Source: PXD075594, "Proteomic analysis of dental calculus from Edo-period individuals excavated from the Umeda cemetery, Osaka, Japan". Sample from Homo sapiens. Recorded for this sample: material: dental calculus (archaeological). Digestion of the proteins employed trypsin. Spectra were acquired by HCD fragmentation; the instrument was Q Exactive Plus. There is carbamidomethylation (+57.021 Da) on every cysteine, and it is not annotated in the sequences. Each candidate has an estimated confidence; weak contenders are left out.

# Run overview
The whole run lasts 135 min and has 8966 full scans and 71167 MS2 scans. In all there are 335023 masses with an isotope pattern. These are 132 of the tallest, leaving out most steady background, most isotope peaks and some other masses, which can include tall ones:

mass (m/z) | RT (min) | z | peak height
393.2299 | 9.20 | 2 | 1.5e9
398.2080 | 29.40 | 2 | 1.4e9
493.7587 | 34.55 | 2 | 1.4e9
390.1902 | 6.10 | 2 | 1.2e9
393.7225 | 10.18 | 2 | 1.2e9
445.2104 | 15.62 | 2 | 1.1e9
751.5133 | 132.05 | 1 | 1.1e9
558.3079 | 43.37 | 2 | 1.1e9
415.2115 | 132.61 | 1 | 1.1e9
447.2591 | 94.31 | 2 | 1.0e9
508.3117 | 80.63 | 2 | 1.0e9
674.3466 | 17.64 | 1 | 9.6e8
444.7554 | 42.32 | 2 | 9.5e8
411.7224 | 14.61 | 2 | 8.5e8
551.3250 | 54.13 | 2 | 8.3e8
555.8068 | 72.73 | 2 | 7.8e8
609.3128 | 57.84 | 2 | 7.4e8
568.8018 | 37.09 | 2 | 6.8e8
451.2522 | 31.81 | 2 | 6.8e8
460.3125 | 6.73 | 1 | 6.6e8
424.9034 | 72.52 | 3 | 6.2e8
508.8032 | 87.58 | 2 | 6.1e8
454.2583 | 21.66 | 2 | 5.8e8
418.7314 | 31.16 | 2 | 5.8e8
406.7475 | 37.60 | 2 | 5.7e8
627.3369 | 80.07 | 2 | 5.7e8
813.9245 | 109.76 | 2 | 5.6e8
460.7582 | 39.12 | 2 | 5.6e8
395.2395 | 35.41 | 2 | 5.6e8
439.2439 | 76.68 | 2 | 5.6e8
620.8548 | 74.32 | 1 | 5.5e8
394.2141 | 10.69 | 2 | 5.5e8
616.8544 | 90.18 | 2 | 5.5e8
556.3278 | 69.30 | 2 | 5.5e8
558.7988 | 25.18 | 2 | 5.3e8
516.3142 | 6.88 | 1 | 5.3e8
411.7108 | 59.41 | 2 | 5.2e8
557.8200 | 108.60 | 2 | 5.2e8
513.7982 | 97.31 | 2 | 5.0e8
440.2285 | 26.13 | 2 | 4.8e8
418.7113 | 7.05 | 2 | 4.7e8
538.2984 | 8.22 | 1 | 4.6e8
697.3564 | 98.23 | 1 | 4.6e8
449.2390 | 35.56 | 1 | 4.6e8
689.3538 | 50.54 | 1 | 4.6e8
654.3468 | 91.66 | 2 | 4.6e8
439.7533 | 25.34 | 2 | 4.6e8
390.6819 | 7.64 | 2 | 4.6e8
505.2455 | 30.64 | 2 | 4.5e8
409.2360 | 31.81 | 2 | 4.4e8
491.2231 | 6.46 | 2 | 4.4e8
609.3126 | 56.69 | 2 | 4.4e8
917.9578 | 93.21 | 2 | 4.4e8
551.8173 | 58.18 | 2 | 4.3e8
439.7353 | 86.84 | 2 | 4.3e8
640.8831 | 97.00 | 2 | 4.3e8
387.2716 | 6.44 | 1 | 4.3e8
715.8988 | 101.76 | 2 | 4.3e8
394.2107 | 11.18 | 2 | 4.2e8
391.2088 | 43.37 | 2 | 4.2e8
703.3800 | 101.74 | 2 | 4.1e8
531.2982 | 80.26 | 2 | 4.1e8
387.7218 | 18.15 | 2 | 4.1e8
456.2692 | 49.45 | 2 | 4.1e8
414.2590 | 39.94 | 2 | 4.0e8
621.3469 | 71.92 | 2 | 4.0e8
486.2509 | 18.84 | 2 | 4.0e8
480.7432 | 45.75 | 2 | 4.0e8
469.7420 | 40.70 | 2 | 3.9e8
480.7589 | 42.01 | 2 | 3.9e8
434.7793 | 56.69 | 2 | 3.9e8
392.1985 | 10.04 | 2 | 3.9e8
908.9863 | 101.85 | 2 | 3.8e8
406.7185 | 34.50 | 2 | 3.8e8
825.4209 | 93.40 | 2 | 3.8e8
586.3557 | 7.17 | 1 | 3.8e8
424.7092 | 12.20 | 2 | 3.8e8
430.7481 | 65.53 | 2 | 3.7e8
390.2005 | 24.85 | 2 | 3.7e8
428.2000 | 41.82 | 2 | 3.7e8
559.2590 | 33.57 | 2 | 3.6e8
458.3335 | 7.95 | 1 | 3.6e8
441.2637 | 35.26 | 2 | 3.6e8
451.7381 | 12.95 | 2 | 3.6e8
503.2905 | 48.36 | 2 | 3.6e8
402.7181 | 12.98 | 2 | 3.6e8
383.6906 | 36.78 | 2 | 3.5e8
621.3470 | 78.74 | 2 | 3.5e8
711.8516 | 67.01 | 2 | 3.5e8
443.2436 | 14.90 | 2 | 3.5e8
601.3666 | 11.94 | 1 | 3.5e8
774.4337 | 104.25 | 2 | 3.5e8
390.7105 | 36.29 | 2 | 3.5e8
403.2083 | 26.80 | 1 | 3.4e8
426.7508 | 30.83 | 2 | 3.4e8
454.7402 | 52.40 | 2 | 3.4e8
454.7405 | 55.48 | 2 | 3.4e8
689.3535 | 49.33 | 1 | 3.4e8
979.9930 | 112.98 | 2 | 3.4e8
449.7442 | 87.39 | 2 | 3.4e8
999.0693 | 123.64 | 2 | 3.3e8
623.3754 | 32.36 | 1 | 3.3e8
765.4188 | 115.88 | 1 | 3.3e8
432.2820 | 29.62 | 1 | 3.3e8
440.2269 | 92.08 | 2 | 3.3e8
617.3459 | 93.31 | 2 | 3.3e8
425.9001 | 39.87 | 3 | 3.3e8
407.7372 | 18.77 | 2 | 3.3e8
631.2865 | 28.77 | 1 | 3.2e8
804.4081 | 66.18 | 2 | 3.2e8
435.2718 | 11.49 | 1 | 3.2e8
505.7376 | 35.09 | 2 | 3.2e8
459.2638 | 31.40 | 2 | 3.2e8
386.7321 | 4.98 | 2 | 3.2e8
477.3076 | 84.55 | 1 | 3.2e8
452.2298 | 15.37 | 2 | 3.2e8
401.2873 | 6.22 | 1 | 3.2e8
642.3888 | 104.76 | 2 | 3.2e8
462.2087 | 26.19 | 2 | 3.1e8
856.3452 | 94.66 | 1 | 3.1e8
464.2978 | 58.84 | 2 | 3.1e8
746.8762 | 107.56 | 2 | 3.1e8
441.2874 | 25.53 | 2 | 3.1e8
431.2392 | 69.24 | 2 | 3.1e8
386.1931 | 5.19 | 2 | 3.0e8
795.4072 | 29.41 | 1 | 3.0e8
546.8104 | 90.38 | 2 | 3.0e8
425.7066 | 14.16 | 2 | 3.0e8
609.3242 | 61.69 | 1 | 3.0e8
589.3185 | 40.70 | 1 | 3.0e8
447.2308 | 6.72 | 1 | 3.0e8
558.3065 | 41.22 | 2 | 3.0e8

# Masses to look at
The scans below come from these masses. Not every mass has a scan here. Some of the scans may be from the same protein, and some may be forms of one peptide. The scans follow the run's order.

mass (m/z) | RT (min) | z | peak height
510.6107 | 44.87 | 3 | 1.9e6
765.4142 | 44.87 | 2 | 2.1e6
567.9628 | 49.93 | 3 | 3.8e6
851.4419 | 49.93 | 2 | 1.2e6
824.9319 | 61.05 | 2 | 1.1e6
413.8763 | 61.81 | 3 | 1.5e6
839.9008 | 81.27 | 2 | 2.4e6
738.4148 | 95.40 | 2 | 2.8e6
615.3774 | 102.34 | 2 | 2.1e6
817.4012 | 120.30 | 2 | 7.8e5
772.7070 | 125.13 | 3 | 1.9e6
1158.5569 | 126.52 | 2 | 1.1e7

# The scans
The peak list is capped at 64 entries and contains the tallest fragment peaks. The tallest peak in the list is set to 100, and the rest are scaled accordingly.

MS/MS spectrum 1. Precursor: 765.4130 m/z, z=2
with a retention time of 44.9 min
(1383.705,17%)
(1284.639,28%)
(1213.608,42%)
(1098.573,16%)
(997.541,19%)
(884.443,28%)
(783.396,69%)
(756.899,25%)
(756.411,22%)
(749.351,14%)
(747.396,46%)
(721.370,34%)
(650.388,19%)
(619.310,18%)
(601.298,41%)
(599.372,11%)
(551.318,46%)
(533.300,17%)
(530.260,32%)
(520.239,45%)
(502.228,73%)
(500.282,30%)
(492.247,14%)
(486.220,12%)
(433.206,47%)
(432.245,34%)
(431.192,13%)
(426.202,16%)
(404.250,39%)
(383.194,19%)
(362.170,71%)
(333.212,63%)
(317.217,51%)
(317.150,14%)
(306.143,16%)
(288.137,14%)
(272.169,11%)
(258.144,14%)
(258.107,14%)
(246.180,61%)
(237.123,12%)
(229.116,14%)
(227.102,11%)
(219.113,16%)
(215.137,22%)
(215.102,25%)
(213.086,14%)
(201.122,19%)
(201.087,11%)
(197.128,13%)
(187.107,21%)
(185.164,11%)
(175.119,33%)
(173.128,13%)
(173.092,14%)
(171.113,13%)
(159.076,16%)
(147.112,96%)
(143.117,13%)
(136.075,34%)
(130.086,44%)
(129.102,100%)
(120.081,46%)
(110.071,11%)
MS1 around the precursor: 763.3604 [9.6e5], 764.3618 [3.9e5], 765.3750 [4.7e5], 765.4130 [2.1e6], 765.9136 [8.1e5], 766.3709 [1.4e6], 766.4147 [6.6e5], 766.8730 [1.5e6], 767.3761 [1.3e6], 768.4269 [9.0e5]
Annotated peaks: 129.102 y1-H2O, 130.086 y1-NH3, 147.112 y1, 246.180 y2, 317.217 y3, 383.194 b7-H2O 2+, 432.245 y4, 500.282 b4, 756.411 prec-H2O 2+, 756.899 prec-NH3 2+, 783.396 b7, 884.443 b8, 997.541 b9, 1098.573 b10, 1213.608 b11, 1284.639 b12, 1383.705 b13
Call: RLTEPADTITDAVK (99%)
Source protein: Kallikrein-1 (KLK1, P06870)

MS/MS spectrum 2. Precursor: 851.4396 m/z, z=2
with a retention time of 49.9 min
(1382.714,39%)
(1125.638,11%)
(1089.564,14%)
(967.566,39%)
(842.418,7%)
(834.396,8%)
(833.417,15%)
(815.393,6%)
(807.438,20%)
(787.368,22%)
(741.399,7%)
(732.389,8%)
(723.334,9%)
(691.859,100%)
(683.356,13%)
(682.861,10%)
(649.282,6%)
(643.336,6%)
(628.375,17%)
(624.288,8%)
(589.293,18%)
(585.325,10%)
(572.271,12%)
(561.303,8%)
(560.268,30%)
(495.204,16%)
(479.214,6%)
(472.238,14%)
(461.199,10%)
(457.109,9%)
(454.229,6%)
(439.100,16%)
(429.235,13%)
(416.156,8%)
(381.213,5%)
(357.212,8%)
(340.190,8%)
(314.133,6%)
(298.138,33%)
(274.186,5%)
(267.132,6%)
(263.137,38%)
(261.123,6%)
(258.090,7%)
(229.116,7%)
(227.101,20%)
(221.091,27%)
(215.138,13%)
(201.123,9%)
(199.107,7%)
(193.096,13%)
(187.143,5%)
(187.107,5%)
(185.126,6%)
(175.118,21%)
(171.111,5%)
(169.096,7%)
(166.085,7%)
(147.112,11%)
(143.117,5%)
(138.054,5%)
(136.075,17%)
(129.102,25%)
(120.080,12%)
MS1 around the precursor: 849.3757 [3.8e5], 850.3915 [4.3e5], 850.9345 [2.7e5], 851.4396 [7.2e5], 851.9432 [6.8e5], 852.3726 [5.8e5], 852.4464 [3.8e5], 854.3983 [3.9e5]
Annotated peaks: 136.075 Imm-Y, 175.118 y1, 193.096 a2, 221.091 b2, 274.186 y2, 357.212 int SVAV, 416.156 int PCGT, 628.375 y6, 643.336 y12 2+, 682.861 y13-H2O 2+, 683.356 y13-NH3 2+, 691.859 y13 2+, 732.389 y14-H2O 2+, 741.399 y14 2+, 967.566 y9, 1125.638 y11, 1382.714 y13
Call: GYVPCGTPNKPSVAVR (99%)
Source protein: Kallikrein-1 (KLK1, P06870)

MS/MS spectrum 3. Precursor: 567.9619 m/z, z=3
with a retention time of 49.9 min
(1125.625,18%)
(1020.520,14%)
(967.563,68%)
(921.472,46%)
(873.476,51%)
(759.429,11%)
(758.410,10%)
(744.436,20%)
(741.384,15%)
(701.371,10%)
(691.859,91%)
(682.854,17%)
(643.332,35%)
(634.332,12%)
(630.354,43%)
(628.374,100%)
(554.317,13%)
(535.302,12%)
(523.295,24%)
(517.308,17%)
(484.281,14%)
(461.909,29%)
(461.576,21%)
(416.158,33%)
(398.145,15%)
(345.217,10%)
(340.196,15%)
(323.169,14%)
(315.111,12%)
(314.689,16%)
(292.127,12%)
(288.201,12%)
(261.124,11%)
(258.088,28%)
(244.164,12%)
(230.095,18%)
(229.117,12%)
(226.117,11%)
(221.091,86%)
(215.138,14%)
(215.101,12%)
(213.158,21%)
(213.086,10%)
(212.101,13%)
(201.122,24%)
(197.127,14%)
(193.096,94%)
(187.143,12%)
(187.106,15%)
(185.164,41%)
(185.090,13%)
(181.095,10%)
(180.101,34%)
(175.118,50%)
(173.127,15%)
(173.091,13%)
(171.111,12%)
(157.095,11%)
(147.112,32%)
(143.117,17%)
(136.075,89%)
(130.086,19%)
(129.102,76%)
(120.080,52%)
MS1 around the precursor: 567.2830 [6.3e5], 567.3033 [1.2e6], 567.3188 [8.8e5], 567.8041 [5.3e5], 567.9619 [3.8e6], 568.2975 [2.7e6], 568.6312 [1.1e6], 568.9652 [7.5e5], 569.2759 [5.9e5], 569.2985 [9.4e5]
The same neutral mass as scan 2, in a different charge state and at about the same time. Shared peaks include scan 2's b2, y1, y6, y9, y11, y12 2+, y13 2+ and y14 2+.
Annotated peaks: 136.075 Imm-Y, 143.117 int VA-CO, 157.095 int PS-CO, 171.111 int VA, 175.118 y1, 185.090 int PS, 187.106 int SV, 193.096 a2, 197.127 int VP, 212.101 int PN, 221.091 b2, 230.095 int PC-CO, 258.088 int PC, 314.689 y6 2+, 315.111 int PCG, 340.196 int PNK, 345.217 y3, 416.158 int PCGT, 461.576 y13 3+, 461.909 y13 3+ iso1, 484.281 y9 2+, 554.317 y11-H2O 2+, 628.374 y6, 634.332 y12-H2O 2+, 643.332 y12 2+, 682.854 y13-H2O 2+, 691.859 y13 2+, 741.384 y14 2+, 967.563 y9, 1125.625 y11
Call: GYVPCGTPNKPSVAVR (90%)
Source protein: Kallikrein-1 (KLK1, P06870)

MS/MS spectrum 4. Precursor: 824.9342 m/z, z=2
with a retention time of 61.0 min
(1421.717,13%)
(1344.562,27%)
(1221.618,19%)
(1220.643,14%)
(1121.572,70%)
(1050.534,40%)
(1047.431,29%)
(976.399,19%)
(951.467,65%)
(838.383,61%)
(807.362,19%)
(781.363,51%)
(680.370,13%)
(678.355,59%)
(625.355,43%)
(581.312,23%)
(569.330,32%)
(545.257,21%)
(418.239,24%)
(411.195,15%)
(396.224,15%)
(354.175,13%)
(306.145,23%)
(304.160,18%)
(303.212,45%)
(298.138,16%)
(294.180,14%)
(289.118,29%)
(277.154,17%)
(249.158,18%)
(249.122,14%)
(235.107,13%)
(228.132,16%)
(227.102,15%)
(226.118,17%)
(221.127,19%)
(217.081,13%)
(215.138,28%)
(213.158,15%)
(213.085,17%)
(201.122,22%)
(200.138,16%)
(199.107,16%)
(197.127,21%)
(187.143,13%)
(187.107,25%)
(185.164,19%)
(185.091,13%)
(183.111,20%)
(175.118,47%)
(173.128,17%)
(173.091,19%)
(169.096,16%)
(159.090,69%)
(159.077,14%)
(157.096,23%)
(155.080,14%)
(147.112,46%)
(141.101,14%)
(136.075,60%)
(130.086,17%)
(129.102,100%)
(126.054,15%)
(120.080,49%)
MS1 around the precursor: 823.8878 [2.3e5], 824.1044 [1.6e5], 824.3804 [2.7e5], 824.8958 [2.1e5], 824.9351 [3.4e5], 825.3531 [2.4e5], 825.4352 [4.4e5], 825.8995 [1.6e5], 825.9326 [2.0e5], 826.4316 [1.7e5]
Annotated peaks: 129.102 a2, 130.086 y1-NH3, 136.075 Imm-Y, 147.112 y1, 157.096 b2, 169.096 int SV-H2O, 185.164 int VL-CO, 187.107 int SV, 200.138 a3, 213.158 int VL, 228.132 b3, 303.212 y2, 411.195 b6-H2O, 418.239 y3, 678.355 y5, 680.370 b9-H2O, 838.383 y6, 951.467 y7, 1050.534 y8, 1121.572 y9, 1220.643 y10, 1421.717 y13
Call: GVAGGSVAVLCPYN(deam)RK (90%)
Source protein: Polymeric immunoglobulin receptor (PIGR, P01833)

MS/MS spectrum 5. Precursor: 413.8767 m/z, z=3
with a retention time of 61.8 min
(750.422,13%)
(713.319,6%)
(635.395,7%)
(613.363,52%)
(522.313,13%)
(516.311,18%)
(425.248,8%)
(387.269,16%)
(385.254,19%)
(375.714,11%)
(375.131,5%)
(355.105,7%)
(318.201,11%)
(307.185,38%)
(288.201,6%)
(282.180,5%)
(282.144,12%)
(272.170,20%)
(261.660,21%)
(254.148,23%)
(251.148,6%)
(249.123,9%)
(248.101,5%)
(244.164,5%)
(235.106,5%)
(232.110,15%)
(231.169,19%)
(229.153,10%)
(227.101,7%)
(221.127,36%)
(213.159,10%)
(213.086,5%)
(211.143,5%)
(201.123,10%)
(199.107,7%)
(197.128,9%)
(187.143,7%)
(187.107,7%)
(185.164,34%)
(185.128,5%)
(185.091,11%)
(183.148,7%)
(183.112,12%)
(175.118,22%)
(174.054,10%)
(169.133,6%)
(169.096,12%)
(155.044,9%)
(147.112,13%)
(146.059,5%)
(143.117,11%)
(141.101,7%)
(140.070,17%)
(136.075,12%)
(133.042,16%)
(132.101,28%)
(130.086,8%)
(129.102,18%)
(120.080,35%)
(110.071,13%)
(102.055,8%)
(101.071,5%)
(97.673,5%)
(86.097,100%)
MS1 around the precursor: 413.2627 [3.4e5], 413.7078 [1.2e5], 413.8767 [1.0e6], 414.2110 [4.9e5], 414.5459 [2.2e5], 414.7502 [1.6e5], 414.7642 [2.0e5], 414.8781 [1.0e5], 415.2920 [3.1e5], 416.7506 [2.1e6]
Annotated peaks: 86.097 Imm-L/I, 102.055 a1, 110.071 Imm-H, 133.042 Imm-C(cam), 175.118 y1, 213.086 b2-H2O, 261.660 y4 2+, 272.170 y2, 318.201 y5 2+, 375.131 int CVD, 375.714 y6 2+, 385.254 y3, 425.248 y7 2+, 522.313 y4, 635.395 y5, 750.422 y6
Call: ETCVDLHLPR (99%)
Source protein: Serpin B4 (SERPINB4, P48594)

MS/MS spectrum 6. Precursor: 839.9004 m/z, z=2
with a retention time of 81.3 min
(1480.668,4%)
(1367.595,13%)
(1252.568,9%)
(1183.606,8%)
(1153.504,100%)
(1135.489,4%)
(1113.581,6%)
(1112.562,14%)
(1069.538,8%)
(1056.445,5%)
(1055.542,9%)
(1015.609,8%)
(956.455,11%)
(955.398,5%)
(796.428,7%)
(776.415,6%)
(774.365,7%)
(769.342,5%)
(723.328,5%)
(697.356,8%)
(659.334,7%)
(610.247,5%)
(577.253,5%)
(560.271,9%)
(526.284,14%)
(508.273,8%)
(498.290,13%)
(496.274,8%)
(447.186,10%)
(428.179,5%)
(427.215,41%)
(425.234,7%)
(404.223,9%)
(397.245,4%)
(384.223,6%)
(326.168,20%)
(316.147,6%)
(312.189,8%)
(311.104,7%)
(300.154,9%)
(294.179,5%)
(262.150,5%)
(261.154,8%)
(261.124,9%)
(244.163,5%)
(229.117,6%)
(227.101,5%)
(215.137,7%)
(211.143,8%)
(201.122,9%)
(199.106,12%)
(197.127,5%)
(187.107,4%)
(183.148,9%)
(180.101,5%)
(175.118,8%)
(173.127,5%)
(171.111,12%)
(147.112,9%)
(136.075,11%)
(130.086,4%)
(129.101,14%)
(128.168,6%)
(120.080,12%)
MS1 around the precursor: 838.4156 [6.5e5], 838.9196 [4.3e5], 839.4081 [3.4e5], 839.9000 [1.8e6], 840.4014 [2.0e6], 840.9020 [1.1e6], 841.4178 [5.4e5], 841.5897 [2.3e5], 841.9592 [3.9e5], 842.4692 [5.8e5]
Annotated peaks: 120.080 Imm-F, 129.101 y1-H2O, 130.086 y1-NH3, 147.112 y1, 173.127 a2, 187.107 y2-NH3, 201.122 b2, 261.154 y3, 316.147 b3, 610.247 b5, 659.334 b6-CH4SO, 697.356 y7, 723.328 b6, 796.428 y8, 956.455 y9, 1069.538 y10
Call: VTDFM(ox)LCVGHLEGGK (99%)
Source protein: Kallikrein-1 (KLK1, P06870)

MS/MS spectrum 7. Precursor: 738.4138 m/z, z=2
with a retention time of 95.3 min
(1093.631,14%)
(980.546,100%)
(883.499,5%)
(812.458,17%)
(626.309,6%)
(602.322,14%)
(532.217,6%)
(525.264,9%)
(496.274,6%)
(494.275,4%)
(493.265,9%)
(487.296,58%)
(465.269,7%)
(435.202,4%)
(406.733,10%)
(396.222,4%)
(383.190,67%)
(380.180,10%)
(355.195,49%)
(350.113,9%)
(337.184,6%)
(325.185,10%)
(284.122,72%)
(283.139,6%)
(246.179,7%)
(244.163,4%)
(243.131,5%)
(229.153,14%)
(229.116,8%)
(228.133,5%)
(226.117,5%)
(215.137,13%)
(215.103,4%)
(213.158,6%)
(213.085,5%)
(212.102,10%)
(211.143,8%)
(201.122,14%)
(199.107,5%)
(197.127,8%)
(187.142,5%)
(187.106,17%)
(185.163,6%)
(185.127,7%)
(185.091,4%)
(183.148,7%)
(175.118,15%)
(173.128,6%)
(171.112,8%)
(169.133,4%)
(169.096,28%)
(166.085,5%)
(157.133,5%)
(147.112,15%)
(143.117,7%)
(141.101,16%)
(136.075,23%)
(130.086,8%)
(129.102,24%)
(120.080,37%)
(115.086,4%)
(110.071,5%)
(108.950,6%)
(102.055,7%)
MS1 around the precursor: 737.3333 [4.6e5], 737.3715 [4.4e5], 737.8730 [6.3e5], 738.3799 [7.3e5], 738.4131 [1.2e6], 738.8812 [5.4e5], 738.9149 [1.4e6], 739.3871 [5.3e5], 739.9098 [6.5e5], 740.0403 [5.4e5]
Annotated peaks: -
Call: no peptide assigned

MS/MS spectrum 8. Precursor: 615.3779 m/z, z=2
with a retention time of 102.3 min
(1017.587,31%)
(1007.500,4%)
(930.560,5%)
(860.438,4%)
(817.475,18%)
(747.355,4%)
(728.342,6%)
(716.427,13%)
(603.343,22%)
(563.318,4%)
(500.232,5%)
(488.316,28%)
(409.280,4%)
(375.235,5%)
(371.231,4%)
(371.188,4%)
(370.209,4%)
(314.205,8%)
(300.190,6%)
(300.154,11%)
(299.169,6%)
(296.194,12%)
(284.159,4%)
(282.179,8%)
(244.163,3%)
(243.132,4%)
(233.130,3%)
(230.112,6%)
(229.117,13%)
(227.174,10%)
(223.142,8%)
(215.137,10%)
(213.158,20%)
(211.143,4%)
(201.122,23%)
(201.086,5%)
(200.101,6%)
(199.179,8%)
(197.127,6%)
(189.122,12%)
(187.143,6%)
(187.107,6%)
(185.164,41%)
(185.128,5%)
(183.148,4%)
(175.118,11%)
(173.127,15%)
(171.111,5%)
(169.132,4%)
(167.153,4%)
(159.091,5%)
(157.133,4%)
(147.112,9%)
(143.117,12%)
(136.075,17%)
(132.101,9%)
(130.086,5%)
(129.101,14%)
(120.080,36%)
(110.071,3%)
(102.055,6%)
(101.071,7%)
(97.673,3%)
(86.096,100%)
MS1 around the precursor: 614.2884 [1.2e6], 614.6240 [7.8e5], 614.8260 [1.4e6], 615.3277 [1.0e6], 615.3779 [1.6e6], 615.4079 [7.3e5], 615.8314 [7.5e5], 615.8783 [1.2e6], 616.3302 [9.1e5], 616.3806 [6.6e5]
Annotated peaks: 86.096 Imm-L/I, 173.127 int SL-CO, 175.118 y1, 185.164 a2, 187.107 int VS, 187.143 int LT-CO, 197.127 int LT-H2O, 201.122 int SL, 213.158 b2, 215.137 int LT, 229.117 int LN(deam), 282.179 b3-H2O, 296.194 int LVT-H2O, 300.190 b3, 314.205 int LVT, 375.235 y3, 488.316 y4, 603.343 y5, 716.427 y6, 817.475 y7, 930.560 y8, 1017.587 y9
Call: LVSLTLN(deam)LVTR (99%)
Source protein: Polymeric immunoglobulin receptor (PIGR, P01833)

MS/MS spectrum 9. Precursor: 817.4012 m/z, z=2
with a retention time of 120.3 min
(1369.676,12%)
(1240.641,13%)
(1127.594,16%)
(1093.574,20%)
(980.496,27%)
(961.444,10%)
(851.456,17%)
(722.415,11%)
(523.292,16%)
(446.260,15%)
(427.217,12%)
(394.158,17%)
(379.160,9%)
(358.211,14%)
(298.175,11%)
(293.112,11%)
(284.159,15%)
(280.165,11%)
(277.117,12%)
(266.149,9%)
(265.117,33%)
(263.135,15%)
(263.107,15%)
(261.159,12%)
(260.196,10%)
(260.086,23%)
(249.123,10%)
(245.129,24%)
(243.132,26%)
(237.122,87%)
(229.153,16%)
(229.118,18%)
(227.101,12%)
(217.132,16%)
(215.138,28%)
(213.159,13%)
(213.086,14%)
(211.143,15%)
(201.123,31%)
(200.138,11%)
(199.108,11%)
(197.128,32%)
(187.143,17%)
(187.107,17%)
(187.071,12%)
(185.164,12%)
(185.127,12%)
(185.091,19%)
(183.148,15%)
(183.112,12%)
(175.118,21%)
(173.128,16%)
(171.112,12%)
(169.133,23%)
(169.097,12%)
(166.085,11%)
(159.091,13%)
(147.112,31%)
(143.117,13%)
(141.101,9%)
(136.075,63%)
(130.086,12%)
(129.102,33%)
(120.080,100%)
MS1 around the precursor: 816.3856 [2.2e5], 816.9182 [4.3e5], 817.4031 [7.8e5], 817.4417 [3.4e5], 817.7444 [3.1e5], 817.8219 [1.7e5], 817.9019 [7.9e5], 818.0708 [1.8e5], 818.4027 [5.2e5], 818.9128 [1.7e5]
Annotated peaks: 120.080 Imm-F, 129.102 y1-H2O, 130.086 y1-NH3, 136.075 Imm-Y, 147.112 y1, 237.122 a2, 260.196 y2, 265.117 b2, 394.158 b3, 446.260 y4, 722.415 y6, 851.456 y7, 980.496 y8, 1093.574 y9, 1240.641 y10, 1369.676 y11
Call: TYQ(deam)FLQ(deam)EYLDAIK (99%)
Source protein: Serpin B4 (SERPINB4, P48594)

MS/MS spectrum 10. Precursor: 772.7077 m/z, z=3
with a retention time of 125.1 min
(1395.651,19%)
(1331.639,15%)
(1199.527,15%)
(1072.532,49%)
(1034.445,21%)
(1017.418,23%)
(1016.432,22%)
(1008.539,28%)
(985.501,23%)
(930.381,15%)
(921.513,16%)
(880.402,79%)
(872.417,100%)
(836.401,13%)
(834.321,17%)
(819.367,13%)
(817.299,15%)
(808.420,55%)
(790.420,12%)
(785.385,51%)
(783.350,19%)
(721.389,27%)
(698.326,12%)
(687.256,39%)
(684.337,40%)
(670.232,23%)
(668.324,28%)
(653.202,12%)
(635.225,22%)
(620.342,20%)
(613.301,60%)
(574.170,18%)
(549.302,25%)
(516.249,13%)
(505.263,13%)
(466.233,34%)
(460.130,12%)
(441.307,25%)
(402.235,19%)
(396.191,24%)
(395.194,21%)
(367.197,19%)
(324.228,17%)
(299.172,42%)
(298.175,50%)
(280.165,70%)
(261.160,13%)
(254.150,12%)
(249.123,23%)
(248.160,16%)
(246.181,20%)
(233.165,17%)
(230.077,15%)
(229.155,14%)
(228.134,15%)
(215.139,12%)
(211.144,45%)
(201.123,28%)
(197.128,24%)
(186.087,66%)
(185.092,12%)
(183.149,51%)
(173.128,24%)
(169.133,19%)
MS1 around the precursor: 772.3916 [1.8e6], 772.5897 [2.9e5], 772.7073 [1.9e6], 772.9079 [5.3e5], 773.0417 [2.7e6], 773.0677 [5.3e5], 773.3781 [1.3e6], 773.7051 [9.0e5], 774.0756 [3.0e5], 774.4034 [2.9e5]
Annotated peaks: 230.077 b2, 248.160 y2, 280.165 int LSP-H2O, 298.175 int LSP, 395.194 y3, 402.235 y4-CH4SO, 460.130 b4, 466.233 y4, 549.302 y5-CH4SO, 574.170 b5, 613.301 y5, 620.342 y6-CH4SO, 670.232 b6-NH3, 684.337 y6, 687.256 b6, 721.389 y7-CH4SO, 785.385 y7, 808.420 y8-CH4SO, 817.299 b7-NH3, 834.321 b7, 872.417 y8, 930.381 b8-NH3, 985.501 y9, 1008.539 y10-CH4SO, 1016.432 b9-H2O, 1017.418 b9-NH3, 1034.445 b9, 1072.532 y10
Call: NN(deam)N(deam)DNIFLSPLSISTAFAM(ox)TK (60%); else N(deam)NN(deam)DNIFLSPLSISTAFAM(ox)TK (35%)
These differ only in where the modification sits.
Source protein: Antithrombin-III (SERPINC1, P41361, Bos taurus), a common contaminant

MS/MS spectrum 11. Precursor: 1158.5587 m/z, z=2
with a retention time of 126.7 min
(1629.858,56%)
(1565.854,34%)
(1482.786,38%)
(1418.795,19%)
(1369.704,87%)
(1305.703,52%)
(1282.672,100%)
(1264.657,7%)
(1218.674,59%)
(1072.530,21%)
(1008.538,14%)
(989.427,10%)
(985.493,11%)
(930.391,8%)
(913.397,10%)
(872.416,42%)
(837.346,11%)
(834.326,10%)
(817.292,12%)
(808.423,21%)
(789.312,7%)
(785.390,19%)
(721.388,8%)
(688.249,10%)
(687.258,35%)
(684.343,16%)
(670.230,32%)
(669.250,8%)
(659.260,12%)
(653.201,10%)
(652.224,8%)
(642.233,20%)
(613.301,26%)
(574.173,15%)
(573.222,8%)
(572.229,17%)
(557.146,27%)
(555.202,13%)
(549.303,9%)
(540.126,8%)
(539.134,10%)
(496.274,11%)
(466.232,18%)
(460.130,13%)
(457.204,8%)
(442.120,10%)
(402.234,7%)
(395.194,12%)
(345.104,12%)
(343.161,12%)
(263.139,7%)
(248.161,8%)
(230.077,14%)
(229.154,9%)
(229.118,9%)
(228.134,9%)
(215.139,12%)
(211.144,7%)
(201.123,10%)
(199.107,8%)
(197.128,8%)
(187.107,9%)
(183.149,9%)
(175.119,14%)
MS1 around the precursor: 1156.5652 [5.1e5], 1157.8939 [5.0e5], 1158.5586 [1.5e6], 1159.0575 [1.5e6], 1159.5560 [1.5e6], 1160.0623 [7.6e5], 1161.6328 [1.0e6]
Annotated peaks: 183.149 int PL-CO, 201.123 int LS, 211.144 int PL, 228.134 int NI, 230.077 b2, 248.161 y2, 343.161 int DNI, 345.104 b3, 395.194 y3, 402.234 y4-CH4SO, 442.120 b4-H2O, 460.130 b4, 466.232 y4, 549.303 y5-CH4SO, 557.146 b5-NH3, 574.173 b5, 613.301 y5, 659.260 a6, 669.250 b6-H2O, 670.230 b6-NH3, 684.343 y6, 687.258 b6, 721.388 y7-CH4SO, 785.390 y7, 808.423 y8-CH4SO, 817.292 b7-NH3, 834.326 b7, 872.416 y8, 930.391 b8-NH3, 985.493 y9, 1008.538 y10-CH4SO, 1072.530 y10, 1218.674 y12-CH4SO, 1264.657 y12-H2O, 1282.672 y12, 1305.703 y13-CH4SO, 1369.704 y13, 1418.795 y14-CH4SO, 1482.786 y14, 1565.854 y15-CH4SO, 1629.858 y15
Call: NN(deam)N(deam)DNIFLSPLSISTAFAM(ox)TK (75%); else N(deam)NN(deam)DNIFLSPLSISTAFAM(ox)TK (20%)
These differ only in where the modification sits.
Source protein: Antithrombin-III (SERPINC1, P41361, Bos taurus), a common contaminant

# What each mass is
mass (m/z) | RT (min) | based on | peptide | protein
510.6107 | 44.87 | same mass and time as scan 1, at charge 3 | RLTEPADTITDAVK | KLK1
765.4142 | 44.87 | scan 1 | RLTEPADTITDAVK | KLK1
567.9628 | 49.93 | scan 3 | GYVPCGTPNKPSVAVR | KLK1
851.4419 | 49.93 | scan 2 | GYVPCGTPNKPSVAVR | KLK1
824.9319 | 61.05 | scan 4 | GVAGGSVAVLCPYN(deam)RK | PIGR
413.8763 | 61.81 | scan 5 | ETCVDLHLPR | SERPINB4
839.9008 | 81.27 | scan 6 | VTDFM(ox)LCVGHLEGGK | KLK1
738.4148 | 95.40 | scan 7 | not assigned | -
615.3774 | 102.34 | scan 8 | LVSLTLN(deam)LVTR | PIGR
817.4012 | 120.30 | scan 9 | TYQ(deam)FLQ(deam)EYLDAIK | SERPINB4
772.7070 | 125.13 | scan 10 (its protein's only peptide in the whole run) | NN(deam)N(deam)DNIFLSPLSISTAFAM(ox)TK (site uncertain) | SERPINC1 of Bos taurus, a contaminant (rests on one peptide)
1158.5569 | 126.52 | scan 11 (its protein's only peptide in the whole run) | NN(deam)N(deam)DNIFLSPLSISTAFAM(ox)TK (site uncertain) | SERPINC1 of Bos taurus, a contaminant (rests on one peptide)

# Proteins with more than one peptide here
- Scans 1, 2, 3 and 6: 3 peptides of Kallikrein-1 (KLK1, P06870). These scans cover residues 125-138, 193-207 and 231-246 of its 262 residues.
- Scans 4 and 8: 2 peptides of Polymeric immunoglobulin receptor (PIGR, P01833). These scans cover residues 361-376 and 526-536 of its 764 residues.
- Scans 5 and 9: 2 peptides of Serpin B4 (SERPINB4, P48594). These scans cover residues 112-124 and 277-286 of its 390 residues.